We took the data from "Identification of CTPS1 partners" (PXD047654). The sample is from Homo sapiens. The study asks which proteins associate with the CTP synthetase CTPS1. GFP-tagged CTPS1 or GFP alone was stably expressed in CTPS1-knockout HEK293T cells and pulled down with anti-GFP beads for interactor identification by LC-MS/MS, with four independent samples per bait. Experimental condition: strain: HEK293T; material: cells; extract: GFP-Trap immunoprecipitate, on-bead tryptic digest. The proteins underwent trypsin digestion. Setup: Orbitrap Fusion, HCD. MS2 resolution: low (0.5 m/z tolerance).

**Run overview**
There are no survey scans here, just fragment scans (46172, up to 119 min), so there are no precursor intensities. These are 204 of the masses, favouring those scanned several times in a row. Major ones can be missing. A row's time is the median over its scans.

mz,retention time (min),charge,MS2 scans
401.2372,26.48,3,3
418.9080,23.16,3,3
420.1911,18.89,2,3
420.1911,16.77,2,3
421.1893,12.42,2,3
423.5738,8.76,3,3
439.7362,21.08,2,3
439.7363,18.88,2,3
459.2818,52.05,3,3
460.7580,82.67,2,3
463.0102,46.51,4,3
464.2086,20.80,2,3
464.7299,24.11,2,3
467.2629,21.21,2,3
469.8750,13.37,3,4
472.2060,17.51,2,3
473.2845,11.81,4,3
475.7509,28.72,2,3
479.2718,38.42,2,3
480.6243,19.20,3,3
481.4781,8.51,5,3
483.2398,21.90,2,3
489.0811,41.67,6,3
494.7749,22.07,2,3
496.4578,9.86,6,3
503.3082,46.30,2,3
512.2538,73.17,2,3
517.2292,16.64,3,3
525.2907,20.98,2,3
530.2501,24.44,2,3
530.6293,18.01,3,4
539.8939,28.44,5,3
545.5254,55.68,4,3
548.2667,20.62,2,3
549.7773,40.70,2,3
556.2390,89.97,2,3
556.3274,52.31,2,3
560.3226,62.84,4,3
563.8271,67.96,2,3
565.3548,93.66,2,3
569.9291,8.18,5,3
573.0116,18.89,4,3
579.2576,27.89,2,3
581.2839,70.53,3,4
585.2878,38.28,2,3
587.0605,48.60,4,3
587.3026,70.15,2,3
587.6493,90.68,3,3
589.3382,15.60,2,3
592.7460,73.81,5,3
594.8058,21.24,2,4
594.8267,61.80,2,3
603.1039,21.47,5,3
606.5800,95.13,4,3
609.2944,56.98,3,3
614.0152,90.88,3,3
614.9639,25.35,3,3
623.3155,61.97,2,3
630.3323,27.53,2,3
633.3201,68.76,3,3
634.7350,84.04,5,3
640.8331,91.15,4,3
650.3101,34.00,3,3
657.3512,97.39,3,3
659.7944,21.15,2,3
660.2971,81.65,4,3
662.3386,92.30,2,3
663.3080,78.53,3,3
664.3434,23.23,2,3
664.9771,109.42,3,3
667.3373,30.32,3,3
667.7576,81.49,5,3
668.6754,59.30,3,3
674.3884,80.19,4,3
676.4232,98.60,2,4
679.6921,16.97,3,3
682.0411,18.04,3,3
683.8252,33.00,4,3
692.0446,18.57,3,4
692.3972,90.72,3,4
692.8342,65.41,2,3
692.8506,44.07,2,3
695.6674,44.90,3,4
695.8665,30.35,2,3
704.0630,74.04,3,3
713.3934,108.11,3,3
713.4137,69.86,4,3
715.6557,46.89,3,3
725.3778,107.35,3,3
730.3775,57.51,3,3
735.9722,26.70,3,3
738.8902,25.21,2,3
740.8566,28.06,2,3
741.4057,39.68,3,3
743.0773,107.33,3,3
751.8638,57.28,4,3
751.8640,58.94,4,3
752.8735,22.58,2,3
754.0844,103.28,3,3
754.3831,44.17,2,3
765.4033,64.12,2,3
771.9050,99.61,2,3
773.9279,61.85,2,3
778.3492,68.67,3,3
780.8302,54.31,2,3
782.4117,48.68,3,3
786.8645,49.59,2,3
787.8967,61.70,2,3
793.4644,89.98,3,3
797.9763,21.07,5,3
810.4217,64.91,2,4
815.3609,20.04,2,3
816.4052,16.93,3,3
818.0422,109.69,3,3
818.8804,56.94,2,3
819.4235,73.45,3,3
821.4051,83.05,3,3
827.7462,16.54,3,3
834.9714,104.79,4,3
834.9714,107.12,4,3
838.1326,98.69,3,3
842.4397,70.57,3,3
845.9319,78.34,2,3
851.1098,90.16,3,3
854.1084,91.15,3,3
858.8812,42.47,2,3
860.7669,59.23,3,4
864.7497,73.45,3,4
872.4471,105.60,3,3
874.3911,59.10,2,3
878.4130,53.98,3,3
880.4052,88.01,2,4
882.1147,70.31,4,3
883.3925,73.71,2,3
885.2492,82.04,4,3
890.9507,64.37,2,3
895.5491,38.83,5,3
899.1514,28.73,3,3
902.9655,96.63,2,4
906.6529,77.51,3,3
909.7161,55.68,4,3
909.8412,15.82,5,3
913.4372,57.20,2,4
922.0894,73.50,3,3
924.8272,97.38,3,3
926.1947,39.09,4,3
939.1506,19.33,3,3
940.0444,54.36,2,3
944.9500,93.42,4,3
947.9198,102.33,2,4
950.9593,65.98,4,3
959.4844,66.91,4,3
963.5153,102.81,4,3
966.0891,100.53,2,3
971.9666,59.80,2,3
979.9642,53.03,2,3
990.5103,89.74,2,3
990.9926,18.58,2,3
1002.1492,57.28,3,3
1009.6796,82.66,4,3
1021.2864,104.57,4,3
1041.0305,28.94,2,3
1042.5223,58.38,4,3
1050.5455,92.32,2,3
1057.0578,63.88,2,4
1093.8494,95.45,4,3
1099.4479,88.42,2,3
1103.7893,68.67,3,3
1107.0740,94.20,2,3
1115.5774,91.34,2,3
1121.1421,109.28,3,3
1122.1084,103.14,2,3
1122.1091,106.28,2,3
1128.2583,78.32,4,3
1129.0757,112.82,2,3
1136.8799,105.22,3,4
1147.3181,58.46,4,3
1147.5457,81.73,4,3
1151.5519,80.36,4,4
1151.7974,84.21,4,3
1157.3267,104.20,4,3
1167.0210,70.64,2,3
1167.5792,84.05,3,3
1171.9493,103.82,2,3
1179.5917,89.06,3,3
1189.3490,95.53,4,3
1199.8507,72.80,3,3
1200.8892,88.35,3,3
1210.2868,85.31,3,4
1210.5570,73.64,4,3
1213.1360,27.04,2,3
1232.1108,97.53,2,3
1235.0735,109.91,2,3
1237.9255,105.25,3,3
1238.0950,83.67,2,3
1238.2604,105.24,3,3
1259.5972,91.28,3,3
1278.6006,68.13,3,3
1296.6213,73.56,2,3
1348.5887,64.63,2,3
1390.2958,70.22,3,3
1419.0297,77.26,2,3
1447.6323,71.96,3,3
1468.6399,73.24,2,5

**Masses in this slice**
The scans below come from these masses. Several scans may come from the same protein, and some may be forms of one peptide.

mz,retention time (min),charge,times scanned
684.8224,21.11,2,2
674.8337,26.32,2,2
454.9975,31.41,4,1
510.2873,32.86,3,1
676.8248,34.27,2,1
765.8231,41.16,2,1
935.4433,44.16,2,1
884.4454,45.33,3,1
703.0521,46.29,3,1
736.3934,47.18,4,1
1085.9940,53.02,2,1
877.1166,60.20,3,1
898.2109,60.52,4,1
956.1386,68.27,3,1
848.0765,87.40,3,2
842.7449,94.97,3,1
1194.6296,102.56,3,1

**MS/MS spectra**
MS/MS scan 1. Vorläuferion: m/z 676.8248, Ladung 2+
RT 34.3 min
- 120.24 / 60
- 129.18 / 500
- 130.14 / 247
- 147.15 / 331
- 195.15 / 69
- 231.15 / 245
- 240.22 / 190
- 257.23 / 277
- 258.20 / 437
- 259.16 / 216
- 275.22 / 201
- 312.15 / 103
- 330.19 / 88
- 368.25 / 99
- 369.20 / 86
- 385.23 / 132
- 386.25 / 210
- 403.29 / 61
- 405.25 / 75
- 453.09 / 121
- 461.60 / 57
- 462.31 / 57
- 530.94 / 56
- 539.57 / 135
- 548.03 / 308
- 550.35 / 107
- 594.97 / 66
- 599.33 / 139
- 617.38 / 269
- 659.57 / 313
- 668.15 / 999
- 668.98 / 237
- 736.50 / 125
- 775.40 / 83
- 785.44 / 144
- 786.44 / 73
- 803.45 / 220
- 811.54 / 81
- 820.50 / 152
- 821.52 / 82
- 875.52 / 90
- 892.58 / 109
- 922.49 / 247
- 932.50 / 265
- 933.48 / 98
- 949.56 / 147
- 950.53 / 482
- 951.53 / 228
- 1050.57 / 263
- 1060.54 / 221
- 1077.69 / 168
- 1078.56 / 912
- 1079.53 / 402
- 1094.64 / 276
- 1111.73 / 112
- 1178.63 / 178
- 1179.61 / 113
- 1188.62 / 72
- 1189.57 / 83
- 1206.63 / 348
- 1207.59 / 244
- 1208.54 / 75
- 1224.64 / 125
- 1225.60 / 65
Peaks accounted for:
120.24: immonium F
129.18: y1-18
147.15: y1
231.15: a2
257.23: y2-18
258.20: y2-17
259.16: b2
275.22: y2
312.15: b3-18
330.19: b3
385.23: y3-18
386.25: y3-17
403.29: y3
530.94: b8-18^2+
548.03: y8^2+
550.35: y4
594.97: b9-18^2+
599.33: b5-18
617.38: b5
668.15: precursor-18^2+
736.50: y5
775.40: a6
785.44: b6-18
803.45: b6
875.52: y6-17
892.58: y6
922.49: a7
932.50: b7-18
950.53: b7
951.53: b7 13C
1050.57: a8
1060.54: b8-18
1078.56: b8
1079.53: b8 13C
1094.64: y8
1178.63: a9
1188.62: b9-18
1189.57: b9-17
1206.63: b9
1207.59: b9 13C
Shortlist:
* EEAMRWFQQK [firm, 99%]

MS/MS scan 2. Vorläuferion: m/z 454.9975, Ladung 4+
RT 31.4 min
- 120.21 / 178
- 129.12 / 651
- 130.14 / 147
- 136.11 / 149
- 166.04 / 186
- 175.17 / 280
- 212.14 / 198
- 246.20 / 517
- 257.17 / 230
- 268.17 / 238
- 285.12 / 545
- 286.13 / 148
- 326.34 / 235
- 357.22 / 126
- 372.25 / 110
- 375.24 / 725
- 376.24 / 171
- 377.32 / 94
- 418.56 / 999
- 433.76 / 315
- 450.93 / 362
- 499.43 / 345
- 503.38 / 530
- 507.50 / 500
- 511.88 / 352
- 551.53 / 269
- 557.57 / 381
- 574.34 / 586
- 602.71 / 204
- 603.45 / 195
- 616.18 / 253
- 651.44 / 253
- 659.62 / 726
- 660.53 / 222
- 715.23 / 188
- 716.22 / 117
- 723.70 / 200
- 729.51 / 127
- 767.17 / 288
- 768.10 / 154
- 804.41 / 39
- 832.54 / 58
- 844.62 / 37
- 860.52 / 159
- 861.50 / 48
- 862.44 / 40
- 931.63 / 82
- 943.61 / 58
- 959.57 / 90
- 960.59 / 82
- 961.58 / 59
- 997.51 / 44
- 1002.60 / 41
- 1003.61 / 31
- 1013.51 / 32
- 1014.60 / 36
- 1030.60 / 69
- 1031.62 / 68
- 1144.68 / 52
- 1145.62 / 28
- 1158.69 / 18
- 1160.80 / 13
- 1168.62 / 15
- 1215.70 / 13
Peaks accounted for:
120.21: immonium F
175.17: y1
246.20: y2
257.17: a2
285.12: b2
357.22: y3-18
372.25: b3
375.24: y3
376.24: y3 13C
503.38: y4
507.50: b8^2+
511.88: y13^3+
557.57: y14^3+
574.34: y5
602.71: y10^2+
659.62: y11^2+
723.70: y12^2+
767.17: y13^2+
804.41: y7
1013.51: b8
1144.68: b9
1145.62: b9 13C
Shortlist:
* FHSQLMRLMVAKEAR [firm, 99%]

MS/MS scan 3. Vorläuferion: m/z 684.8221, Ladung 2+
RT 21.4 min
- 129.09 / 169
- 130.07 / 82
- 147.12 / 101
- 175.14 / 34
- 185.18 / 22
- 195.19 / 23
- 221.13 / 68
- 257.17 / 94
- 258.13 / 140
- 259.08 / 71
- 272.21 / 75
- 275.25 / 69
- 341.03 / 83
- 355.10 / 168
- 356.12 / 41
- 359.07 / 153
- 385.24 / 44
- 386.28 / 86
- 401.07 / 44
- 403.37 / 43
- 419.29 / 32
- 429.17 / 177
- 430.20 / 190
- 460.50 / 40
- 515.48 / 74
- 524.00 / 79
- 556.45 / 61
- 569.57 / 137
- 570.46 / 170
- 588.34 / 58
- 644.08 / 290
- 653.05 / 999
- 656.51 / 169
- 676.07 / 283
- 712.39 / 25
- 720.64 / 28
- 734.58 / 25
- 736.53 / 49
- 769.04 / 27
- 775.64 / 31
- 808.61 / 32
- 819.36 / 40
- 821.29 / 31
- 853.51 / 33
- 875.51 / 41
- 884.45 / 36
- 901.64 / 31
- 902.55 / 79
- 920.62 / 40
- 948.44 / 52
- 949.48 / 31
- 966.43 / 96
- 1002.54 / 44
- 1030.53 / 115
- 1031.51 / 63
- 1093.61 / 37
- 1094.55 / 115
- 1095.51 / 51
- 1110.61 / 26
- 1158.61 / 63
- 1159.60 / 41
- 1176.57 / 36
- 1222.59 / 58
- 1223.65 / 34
Relative to scan 1, the neutral mass is about 15.99 Da heavier. Shared peaks include that scan's y1, y2, y3 and y5. Moved by the same mass: that scan's b6 to 819.36, b7 to 966.43, b8 to 1094.55, y8 to 1110.61.
Peaks accounted for:
129.09: y1-18
147.12: y1
257.17: y2-18
258.13: y2-17
275.25: y2
385.24: y3-18
386.28: y3-17
403.37: y3
676.07: precursor-18^2+
736.53: y5
819.36: b6
875.51: y6-17
948.44: b7-18
966.43: b7
1093.61: y8-17
1094.55: b8
1095.51: b8 13C
1110.61: y8
Shortlist:
* EEAM(+15.99)RWFQQK [firm, 99%]

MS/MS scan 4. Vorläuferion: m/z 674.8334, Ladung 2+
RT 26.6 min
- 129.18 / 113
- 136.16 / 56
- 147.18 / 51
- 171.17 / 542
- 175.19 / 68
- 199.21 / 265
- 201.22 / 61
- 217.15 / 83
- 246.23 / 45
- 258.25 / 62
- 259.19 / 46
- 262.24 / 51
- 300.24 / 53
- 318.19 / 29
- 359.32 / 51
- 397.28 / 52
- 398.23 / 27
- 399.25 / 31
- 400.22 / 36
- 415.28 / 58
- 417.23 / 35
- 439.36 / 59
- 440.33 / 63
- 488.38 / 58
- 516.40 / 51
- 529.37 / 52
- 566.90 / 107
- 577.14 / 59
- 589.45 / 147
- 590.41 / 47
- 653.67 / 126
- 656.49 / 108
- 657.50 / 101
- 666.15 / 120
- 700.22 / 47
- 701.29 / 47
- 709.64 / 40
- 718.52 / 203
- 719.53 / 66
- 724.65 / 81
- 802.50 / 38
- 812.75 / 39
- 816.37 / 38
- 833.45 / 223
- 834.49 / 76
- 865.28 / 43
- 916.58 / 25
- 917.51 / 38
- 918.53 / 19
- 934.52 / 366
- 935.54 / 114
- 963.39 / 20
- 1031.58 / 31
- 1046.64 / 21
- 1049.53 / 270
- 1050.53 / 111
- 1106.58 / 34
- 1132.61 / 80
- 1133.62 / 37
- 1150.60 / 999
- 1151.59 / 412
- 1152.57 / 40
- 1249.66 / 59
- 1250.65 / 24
Peaks accounted for:
171.17: a2
175.19: y1
199.21: b2
246.23: y2
300.24: b3
359.32: y3
397.28: b4-18
415.28: b4
417.23: y7^2+
516.40: b5
566.90: y10-18^2+
589.45: y5
590.41: y5 13C
666.15: precursor-18^2+
718.52: y6
719.53: y6 13C
816.37: y7-17
833.45: y7
834.49: y7 13C
916.58: y8-18
917.51: y8-17
918.53: y8-17 13C
934.52: y8
935.54: y8 13C
1031.58: y9-18
1049.53: y9
1050.53: y9 13C
1132.61: y10-18
1150.60: y10
1151.59: y10 13C
1249.66: y11
1250.65: y11 13C
Shortlist:
* VVTDTDETELAR [firm, 99%]

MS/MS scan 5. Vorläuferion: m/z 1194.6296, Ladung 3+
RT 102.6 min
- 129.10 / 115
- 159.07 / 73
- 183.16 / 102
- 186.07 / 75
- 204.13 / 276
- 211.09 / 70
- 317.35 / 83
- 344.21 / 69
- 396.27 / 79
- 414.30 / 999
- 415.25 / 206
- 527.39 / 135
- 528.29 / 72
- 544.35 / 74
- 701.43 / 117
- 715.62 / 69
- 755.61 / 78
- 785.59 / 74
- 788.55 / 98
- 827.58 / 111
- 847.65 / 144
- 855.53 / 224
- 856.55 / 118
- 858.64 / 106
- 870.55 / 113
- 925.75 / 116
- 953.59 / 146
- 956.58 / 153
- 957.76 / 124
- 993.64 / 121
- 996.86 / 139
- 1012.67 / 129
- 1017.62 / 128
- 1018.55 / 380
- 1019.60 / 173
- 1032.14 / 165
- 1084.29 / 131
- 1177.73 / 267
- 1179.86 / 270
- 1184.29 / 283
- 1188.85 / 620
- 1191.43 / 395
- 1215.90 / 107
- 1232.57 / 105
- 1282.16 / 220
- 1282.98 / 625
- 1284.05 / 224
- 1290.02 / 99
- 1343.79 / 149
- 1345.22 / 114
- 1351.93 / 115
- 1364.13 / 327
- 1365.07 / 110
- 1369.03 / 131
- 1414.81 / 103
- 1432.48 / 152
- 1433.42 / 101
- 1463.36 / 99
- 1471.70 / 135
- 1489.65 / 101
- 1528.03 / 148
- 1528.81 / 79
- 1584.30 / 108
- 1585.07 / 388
Peaks accounted for:
129.10: y1-18
186.07: y2-18
204.13: y2
317.35: y3
344.21: b3
396.27: y4-18
414.30: y4
415.25: y4 13C
527.39: y5
701.43: b6-17
755.61: y7
847.65: y15^2+
855.53: b7
856.55: b7 13C
870.55: y8
1018.55: b8
1019.60: b8 13C
1184.29: y21^2+
1282.16: y23^2+
1343.79: b11
1364.13: y24^2+
1432.48: y25^2+
1471.70: b25^2+
1489.65: y26^2+
1528.03: b26^2+
1584.30: b27^2+
Shortlist:
* IETFLNHYPVESSWIAPELRLQSDDILPLGK as its M+1 isotope [firm, 99%]

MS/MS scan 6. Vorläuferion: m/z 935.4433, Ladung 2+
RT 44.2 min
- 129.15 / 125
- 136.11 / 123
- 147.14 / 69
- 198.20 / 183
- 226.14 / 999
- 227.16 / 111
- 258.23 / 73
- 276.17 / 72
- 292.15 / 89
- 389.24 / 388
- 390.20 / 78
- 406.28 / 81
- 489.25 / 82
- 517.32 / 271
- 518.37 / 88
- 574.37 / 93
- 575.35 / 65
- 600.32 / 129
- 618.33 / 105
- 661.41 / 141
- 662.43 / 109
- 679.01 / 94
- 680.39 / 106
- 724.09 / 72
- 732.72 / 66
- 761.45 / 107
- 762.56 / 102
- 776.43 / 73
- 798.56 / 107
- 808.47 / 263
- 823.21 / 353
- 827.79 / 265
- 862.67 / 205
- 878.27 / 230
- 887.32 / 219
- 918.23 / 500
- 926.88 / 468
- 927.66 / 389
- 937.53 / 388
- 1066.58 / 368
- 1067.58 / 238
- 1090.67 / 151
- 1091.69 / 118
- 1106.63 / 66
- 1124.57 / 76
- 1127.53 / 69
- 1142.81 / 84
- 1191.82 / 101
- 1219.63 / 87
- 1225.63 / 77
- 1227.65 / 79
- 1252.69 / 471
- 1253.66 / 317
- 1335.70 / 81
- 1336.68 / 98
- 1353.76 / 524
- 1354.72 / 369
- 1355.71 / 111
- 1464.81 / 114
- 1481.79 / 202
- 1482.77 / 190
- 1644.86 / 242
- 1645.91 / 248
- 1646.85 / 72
Peaks accounted for:
129.15: y1-18
136.11: immonium Y
147.14: y1
198.20: a2
226.14: b2
258.23: y2-18
276.17: y2
389.24: b3
390.20: b3 13C
489.25: a4
517.32: b4
518.37: b4 13C
574.37: y5
600.32: b5-18
618.33: b5
661.41: y6
776.43: a6
808.47: y7
823.21: y13^2+
862.67: b14^2+
887.32: y14^2+
926.88: precursor-18^2+
937.53: y8
1066.58: y9
1067.58: y9 13C
1252.69: y10
1253.66: y10 13C
1335.70: y11-18
1336.68: y11-17
1353.76: y11
1354.72: y11 13C
1464.81: y12-17
1481.79: y12
1482.77: y12 13C
1644.86: y13
1645.91: y13 13C
Shortlist:
* PQYQTWEEFSRAAEK [firm, 99%]

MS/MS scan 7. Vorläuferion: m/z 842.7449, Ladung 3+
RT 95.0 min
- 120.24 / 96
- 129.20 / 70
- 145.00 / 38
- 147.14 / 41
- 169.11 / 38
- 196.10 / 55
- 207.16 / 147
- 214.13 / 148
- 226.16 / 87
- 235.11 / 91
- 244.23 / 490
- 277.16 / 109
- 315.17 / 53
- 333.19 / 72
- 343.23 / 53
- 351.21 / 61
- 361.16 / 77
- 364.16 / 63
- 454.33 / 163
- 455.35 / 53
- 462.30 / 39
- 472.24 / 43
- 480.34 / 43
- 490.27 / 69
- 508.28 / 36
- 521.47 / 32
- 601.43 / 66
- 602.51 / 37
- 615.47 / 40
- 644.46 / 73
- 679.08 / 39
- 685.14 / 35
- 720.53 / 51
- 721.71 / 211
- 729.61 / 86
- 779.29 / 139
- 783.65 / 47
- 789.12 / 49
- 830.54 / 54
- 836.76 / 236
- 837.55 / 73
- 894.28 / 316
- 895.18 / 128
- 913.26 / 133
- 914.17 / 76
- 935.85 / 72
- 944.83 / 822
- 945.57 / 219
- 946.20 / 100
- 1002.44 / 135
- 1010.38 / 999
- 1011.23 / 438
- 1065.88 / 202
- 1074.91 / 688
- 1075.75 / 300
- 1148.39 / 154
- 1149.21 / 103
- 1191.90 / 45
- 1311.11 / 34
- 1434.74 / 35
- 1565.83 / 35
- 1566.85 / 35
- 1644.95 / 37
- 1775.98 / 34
Peaks accounted for:
120.24: immonium F
129.20: y1-18
145.00: b2
147.14: y1
214.13: b3-18
226.16: y2-18
244.23: y2
351.21: a4
361.16: b4-18
454.33: y4
455.35: y4 13C
472.24: y8^2+
490.27: b5-18
508.28: b5
601.43: y5
679.08: b13^2+
721.71: y13^2+
729.61: y6
779.29: y14^2+
830.54: y7
894.28: y16^2+
944.83: y17^2+
1010.38: y18^2+
1065.88: y19-18^2+ or y19-17^2+
1074.91: y19^2+
1148.39: y20^2+
1191.90: y21^2+
Shortlist:
* GSSFEMTDDDSAIRALTQFPLPK [firm, 99%]

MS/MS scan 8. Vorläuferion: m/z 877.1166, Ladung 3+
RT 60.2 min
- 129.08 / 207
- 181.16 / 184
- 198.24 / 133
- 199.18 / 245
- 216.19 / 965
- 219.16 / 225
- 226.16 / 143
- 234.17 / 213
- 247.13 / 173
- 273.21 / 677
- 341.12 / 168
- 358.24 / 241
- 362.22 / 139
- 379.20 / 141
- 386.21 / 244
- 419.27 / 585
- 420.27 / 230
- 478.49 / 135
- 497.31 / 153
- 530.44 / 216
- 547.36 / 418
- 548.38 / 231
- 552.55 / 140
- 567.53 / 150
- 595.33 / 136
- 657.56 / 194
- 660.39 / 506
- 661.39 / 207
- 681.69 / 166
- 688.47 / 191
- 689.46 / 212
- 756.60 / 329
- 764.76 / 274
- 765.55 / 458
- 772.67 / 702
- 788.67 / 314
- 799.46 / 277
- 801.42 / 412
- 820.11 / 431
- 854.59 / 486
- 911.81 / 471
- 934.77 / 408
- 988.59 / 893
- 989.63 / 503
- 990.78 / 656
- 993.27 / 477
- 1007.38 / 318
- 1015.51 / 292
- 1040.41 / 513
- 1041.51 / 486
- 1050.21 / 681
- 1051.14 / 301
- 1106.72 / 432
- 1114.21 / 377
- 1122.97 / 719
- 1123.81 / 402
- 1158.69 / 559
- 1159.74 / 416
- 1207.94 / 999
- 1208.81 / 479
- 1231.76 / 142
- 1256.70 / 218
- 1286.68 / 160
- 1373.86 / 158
Peaks accounted for:
129.08: y1-18
199.18: b2-17
216.19: b2
234.17: y2
273.21: b3
362.22: y3
386.21: b4
419.27: y4
420.27: y4 13C
547.36: y5
660.39: y6
661.39: y6 13C
764.76: b14^2+
788.67: y7
799.46: y15-18^2+ or y22-18^3+
988.59: y9
989.63: y9 13C
1015.51: y18^2+
1122.97: y20^2+
1158.69: y11
1159.74: y11 13C
1207.94: y22^2+
1256.70: b11
1286.68: y12
1373.86: y13
Shortlist:
* SQGLSQLYHNQSQGLLSQLQGQSK [firm, 99%]

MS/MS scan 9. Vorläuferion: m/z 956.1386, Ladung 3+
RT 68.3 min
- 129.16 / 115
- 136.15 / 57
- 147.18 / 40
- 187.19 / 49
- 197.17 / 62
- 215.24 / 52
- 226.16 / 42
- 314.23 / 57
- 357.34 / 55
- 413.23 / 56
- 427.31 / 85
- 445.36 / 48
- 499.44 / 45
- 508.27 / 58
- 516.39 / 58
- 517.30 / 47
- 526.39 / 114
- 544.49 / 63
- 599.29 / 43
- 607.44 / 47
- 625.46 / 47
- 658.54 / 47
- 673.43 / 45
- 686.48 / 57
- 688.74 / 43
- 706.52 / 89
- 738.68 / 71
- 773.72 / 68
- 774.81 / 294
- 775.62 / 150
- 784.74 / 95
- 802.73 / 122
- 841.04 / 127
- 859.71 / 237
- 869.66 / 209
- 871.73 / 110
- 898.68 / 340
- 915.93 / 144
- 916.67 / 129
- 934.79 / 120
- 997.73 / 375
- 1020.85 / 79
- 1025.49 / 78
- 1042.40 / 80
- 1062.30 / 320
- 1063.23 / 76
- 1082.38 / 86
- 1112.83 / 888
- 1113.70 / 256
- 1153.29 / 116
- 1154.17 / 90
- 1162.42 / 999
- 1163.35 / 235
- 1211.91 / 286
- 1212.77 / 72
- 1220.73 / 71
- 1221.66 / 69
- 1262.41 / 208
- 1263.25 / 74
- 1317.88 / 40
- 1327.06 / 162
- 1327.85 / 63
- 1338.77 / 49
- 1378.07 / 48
Peaks accounted for:
136.15: immonium Y
187.19: a2
197.17: b2-18
215.24: b2
427.31: b4-18
445.36: b4
526.39: b5-18
544.49: b5
625.46: b6-18
802.73: y15^2+
859.71: y16^2+
915.93: y17^2+
997.73: y18^2+
1062.30: y19^2+
1112.83: y20^2+
1153.29: y21-18^2+
1162.42: y21^2+
1211.91: y22^2+
1262.41: y23^2+
1327.06: y24^2+
Shortlist:
* LTETVVTEYLNSGNANEAVNGVREMR [good, 90%]

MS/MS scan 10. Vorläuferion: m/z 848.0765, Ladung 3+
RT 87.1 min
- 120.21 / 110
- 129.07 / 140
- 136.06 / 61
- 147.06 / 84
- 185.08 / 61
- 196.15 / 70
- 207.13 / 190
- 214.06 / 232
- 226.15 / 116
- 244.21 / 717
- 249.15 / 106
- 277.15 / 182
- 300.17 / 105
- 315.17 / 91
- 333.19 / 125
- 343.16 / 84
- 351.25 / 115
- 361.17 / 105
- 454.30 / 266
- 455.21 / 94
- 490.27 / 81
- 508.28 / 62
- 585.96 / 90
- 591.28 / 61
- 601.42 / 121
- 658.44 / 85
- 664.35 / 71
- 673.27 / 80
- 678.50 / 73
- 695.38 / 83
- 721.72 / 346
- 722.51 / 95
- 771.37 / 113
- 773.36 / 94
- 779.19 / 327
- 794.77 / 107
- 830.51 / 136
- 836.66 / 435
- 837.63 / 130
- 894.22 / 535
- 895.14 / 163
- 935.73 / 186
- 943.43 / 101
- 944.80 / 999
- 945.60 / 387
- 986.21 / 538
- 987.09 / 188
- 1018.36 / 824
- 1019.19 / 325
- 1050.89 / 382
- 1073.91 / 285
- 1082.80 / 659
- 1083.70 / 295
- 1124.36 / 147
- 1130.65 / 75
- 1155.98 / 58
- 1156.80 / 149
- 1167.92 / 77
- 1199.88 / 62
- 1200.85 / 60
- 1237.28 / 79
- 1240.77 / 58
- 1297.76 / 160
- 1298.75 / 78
Compared with scan 7, this peptide measures about 15.99 Da heavier. The peaks in common include that scan's y2, y4, y5, y7, y13^2+, y14^2+, y16^2+ and y17^2+. Shifted by that mass, divided by the ion's charge: that scan's y18^2+ to 1018.36, y19^2+ to 1082.80, y20^2+ to 1155.98, y21^2+ to 1199.88.
Peaks accounted for:
120.21: immonium F
129.07: y1-18
147.06: y1
214.06: b3-18
226.15: y2-18
244.21: y2
351.25: a4
361.17: b4-18
454.30: y4
455.21: y4 13C
490.27: b5-18
508.28: b5
585.96: y10^2+ or b11-18^2+
601.42: y5
721.72: y13^2+
771.37: y20^3+
779.19: y14^2+
830.51: y7
836.66: y15^2+
894.22: y16^2+
935.73: y17-18^2+
943.43: y8
944.80: y17^2+
986.21: b9
987.09: b9 13C
1018.36: y18^2+
1082.80: y19^2+
1155.98: y20^2+
1199.88: y21^2+
Shortlist:
* GSSFEM(+15.99)TDDDSAIRALTQFPLPK [firm, 99%]

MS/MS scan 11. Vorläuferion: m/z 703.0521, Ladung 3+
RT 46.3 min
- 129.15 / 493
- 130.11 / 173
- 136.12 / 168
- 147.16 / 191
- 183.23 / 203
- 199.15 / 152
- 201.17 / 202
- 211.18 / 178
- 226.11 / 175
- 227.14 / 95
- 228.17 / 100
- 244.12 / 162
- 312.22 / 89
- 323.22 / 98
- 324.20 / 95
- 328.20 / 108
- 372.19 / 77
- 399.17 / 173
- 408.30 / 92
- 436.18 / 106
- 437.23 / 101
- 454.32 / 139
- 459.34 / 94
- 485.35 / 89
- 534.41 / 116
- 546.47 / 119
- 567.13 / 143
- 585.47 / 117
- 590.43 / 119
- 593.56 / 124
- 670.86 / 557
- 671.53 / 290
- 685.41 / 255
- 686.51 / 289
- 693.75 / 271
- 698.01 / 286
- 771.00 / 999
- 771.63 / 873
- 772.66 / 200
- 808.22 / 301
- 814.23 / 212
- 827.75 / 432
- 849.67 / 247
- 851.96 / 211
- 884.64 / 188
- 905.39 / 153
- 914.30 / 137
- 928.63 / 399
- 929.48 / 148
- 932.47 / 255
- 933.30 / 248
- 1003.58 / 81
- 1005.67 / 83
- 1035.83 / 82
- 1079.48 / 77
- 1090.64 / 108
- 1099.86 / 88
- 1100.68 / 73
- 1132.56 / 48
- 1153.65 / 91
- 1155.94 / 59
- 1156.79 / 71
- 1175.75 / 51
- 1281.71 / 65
Peaks accounted for:
129.15: y1-18
147.16: y1
226.11: b2-18
244.12: b2
323.22: b3-18
436.18: b4-18
454.32: b4
459.34: y4
567.13: b5
593.56: y10^2+
771.00: y13^2+
827.75: y14^2+
905.39: b8-17
932.47: y16^2+
Shortlist:
* ENPLLPEEEEQRAIAKIK [good, 90%]

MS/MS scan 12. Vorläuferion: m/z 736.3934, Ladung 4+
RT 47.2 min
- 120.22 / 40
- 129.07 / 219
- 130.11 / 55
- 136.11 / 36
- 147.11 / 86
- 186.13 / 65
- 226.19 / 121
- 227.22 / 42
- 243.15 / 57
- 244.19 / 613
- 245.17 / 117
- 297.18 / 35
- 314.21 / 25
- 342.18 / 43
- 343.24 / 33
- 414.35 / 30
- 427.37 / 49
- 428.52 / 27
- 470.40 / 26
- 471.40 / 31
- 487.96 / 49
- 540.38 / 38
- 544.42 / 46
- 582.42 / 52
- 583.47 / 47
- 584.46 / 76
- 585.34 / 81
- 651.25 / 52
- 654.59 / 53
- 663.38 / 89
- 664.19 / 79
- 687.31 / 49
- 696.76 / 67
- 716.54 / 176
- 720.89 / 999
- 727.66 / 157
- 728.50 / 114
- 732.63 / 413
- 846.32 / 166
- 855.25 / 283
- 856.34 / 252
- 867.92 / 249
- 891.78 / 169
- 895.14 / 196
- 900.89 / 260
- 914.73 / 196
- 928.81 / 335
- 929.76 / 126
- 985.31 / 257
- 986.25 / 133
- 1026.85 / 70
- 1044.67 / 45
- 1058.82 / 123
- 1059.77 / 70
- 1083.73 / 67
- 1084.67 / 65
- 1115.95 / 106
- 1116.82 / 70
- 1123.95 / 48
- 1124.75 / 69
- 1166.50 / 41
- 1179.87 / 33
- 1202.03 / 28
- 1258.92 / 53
Peaks accounted for:
120.22: immonium F
129.07: y1-18
147.11: y1
186.13: b2
226.19: y2-18
244.19: y2
297.18: b3-17
314.21: b3
414.35: y7^2+
427.37: b4
471.40: y4
487.96: y8^2+
544.42: y9^2+
585.34: y5
663.38: b12^2+
846.32: b16-18^2+ or b16-17^2+
855.25: b16^2+
900.89: b24^3+
928.81: b17^2+
985.31: b18^2+
1058.82: b19^2+
1115.95: b20^2+
1179.87: b21^2+
1258.92: y22^2+
Shortlist:
* KGQLNADEISLRPAQSFLM(+15.99)NKNQVPK [firm, 99%]

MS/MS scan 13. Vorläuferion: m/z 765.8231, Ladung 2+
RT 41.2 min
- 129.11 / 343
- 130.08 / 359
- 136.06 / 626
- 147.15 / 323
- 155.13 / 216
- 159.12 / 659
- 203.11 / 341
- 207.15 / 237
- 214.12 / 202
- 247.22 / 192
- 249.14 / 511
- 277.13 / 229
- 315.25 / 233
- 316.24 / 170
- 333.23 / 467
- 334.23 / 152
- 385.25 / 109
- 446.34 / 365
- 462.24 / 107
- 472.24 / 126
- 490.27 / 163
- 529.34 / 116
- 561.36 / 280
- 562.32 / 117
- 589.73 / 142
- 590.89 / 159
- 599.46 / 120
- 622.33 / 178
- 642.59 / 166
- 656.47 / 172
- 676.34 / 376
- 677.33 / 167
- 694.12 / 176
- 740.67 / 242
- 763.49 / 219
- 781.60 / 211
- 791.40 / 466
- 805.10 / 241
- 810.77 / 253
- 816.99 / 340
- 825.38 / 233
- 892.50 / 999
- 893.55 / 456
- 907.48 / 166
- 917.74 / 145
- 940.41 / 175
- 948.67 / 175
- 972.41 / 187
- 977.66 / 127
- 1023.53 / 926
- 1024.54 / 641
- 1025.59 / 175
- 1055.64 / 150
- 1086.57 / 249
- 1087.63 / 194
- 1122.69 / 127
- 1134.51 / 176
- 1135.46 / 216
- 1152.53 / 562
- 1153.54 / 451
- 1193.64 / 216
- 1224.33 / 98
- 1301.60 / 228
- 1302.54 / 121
Peaks accounted for:
214.12: b3-18
446.34: y4
490.27: b5-18
561.36: y5
562.32: y5 13C
676.34: y6
677.33: y6 13C
694.12: y12^2+
791.40: y7
892.50: y8
893.55: y8 13C
1023.53: y9
1024.54: y9 13C
1134.51: y10-18
1152.53: y10
1153.54: y10 13C
Shortlist:
* GSSFEMTDDDSAIR [firm, 99%]

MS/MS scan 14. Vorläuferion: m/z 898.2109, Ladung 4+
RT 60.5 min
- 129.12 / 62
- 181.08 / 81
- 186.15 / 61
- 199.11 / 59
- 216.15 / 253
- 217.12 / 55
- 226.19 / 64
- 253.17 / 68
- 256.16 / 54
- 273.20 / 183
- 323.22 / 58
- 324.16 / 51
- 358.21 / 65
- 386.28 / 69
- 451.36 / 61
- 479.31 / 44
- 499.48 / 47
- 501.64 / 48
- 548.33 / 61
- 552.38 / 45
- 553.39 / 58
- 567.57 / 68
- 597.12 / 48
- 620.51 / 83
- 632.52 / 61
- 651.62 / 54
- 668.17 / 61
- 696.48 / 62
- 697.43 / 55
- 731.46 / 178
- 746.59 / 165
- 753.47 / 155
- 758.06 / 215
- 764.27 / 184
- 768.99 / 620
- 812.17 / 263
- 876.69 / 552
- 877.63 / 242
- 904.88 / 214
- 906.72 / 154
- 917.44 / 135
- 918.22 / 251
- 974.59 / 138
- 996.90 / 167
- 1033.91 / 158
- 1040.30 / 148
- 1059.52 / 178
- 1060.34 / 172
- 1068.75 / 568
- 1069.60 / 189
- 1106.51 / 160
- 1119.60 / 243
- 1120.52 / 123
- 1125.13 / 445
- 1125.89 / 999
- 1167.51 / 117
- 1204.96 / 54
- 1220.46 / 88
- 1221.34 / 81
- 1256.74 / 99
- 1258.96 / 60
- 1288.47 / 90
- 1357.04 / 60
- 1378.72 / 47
Peaks accounted for:
129.12: y1-18
199.11: b2-17
216.15: b2
256.16: b3-17
273.20: b3
386.28: b4
553.39: y9^2+
597.12: y10^2+
696.48: b7-18
731.46: y6
753.47: y13^2+
904.88: y24^3+
917.44: y16^2+
996.90: y26^3+
1059.52: y19^2+
1106.51: b20^2+
1125.13: y30^3+
1125.89: b21-18^2+
1256.74: b11
Shortlist:
* SQGLSQLYHNQSQGLLSQLQGQSKDMPPRFSK as its M+2 isotope [fair, 65%]
* SQGLSQLYHNQSQGLLSQLQGQ(+0.98)SKDMPPRFSK as its M+1 isotope [speculative, 10%]
* SQGLSQLYHNQSQGLLSQ(+0.98)LQGQSKDMPPRFSK as its M+1 isotope [speculative, 5%]

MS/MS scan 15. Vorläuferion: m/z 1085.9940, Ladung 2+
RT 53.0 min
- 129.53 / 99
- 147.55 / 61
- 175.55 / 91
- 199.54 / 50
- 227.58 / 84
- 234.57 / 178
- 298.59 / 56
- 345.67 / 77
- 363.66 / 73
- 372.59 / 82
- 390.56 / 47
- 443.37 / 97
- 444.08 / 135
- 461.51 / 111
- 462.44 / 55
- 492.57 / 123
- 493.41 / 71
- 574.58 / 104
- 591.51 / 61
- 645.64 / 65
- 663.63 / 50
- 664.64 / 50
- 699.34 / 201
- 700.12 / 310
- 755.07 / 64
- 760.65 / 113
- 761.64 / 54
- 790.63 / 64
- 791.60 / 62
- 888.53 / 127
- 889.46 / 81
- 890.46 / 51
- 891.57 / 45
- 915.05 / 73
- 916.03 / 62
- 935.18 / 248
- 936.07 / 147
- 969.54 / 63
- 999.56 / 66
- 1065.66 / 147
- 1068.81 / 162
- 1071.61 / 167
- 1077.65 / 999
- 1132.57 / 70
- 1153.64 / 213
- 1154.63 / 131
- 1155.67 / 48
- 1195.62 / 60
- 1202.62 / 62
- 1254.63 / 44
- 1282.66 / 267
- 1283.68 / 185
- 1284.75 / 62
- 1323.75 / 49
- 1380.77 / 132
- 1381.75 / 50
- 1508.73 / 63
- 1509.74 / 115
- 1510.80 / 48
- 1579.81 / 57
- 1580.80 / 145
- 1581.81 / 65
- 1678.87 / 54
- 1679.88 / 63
Peaks accounted for:
175.55: y1
372.59: b3-18
390.56: b3
443.37: b4-18
461.51: b4
574.58: b5
645.64: b6
790.63: y18-18^2+
888.53: b9
889.46: b9 13C
935.18: y21^2+
969.54: y11
1202.62: b12
1323.75: y15-17
1380.77: y16-17
1381.75: y16-17 13C
Shortlist:
* (+42.01)-MESAIAEGGASRFSASSGGGGSR [firm, 99%]

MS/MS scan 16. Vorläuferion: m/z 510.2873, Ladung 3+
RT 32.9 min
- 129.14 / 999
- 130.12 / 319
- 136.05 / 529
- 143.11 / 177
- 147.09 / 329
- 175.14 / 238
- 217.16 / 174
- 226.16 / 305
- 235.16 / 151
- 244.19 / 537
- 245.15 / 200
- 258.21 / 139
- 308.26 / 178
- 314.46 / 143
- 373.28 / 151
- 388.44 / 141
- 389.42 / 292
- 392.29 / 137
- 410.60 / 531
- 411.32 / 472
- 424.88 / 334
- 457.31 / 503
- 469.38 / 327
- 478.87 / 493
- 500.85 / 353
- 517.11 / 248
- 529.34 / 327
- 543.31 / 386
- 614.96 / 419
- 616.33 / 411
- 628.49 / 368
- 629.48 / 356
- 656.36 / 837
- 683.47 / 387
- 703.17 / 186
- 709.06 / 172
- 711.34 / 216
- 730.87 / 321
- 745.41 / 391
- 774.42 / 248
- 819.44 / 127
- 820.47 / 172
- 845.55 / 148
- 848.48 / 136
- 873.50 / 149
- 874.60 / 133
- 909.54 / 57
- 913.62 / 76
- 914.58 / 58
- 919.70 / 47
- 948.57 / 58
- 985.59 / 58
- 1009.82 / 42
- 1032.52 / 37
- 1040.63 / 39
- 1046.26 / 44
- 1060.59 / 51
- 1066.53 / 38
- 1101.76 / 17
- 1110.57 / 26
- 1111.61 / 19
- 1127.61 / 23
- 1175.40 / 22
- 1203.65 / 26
Peaks accounted for:
129.14: y1-18
147.09: y1
226.16: y2-18
235.16: y4^2+
244.19: y2
373.28: y6^2+
457.31: b8^2+
469.38: y4
543.31: b5
616.33: y5
656.36: b6
745.41: y6
873.50: y7
913.62: b8
1060.59: b9
Shortlist:
* ASRDLLKEFPQPK [firm, 99%]

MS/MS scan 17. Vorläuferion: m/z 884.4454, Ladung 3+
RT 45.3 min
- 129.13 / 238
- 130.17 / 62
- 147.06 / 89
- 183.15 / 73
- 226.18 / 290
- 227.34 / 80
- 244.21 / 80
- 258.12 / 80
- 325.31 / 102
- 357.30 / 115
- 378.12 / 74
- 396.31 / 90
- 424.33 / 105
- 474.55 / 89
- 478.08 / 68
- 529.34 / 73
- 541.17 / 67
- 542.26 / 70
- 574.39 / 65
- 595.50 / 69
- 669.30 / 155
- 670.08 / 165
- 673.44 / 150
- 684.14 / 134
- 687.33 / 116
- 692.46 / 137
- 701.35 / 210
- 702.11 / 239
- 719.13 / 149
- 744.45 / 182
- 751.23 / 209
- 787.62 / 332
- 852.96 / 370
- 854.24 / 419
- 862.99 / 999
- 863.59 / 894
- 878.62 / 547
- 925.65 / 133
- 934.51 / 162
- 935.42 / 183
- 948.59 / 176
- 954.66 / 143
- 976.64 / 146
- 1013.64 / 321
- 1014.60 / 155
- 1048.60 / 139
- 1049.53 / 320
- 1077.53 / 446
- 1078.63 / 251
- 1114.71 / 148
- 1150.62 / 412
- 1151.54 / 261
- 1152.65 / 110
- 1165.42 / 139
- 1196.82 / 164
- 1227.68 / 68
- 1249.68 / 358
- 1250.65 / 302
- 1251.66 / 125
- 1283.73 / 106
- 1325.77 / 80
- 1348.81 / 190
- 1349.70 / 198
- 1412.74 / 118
Peaks accounted for:
129.13: a1
574.39: b5
673.44: b6
692.46: b12-18^2+
701.35: b12^2+ or y6-17
751.23: b13^2+
787.62: y14^2+
925.65: y16^2+
934.51: y8
948.59: b8
1049.53: y9
1077.53: b9
1078.63: b9 13C
1150.62: y10
1151.54: y10 13C
1249.68: y11
1250.65: y11 13C
1348.81: y12
1349.70: y12 13C
Shortlist:
* RGVFNVQM(+15.99)EPKVVTDTDETELAR as its M+1 isotope [firm, 99%]

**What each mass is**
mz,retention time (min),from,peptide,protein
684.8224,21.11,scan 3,EEAM(+15.99)RWFQQK,RPL11
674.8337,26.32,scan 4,VVTDTDETELAR,EIF2S1
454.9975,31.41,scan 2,FHSQLMRLMVAKEAR,SRP9
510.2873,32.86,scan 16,ASRDLLKEFPQPK,DHX30
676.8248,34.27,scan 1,EEAMRWFQQK,RPL11
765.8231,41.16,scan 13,GSSFEMTDDDSAIR,DHX30
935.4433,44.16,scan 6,PQYQTWEEFSRAAEK,SRP9
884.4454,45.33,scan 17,RGVFNVQM(+15.99)EPKVVTDTDETELAR as its M+1 isotope,EIF2S1
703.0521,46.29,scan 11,ENPLLPEEEEQRAIAKIK,EIF4G2
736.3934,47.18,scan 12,KGQLNADEISLRPAQSFLM(+15.99)NKNQVPK,EIF4G2
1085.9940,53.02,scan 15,(+42.01)-MESAIAEGGASRFSASSGGGGSR,EIF4G2
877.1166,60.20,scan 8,SQGLSQLYHNQSQGLLSQLQGQSK,EIF4G2
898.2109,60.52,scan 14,SQGLSQLYHNQSQGLLSQLQGQSKDMPPRFSK as its M+2 isotope (uncertain),EIF4G2
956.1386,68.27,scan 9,LTETVVTEYLNSGNANEAVNGVREMR,EIF4G2
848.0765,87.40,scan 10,GSSFEM(+15.99)TDDDSAIRALTQFPLPK,DHX30
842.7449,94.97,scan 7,GSSFEMTDDDSAIRALTQFPLPK,DHX30
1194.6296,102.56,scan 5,IETFLNHYPVESSWIAPELRLQSDDILPLGK as its M+1 isotope,DHX30

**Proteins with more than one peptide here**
- Scans 2 and 6: 2 peptides of Signal recognition particle 9 kDa protein (SRP9, P49458). These scans cover residues 2-16 and 65-79 of its 86 residues.
- Scans 4 and 17: 2 peptides of Eukaryotic translation initiation factor 2 subunit 1 (EIF2S1, P05198). These scans cover residues 266-288 of its 315 residues.
- Scans 5, 7, 10, 13 and 16: 4 peptides of ATP-dependent RNA helicase DHX30 (DHX30, Q7L2E3). These scans cover residues 42-54, 224-246 and 358-388 of its 1194 residues.
- Scans 8, 9, 11, 12, 14 and 15: 6 peptides of Eukaryotic translation initiation factor 4 gamma 2 (EIF4G2, P78344). These scans cover residues 1-23, 189-206, 432-489 and 547-572 of its 907 residues.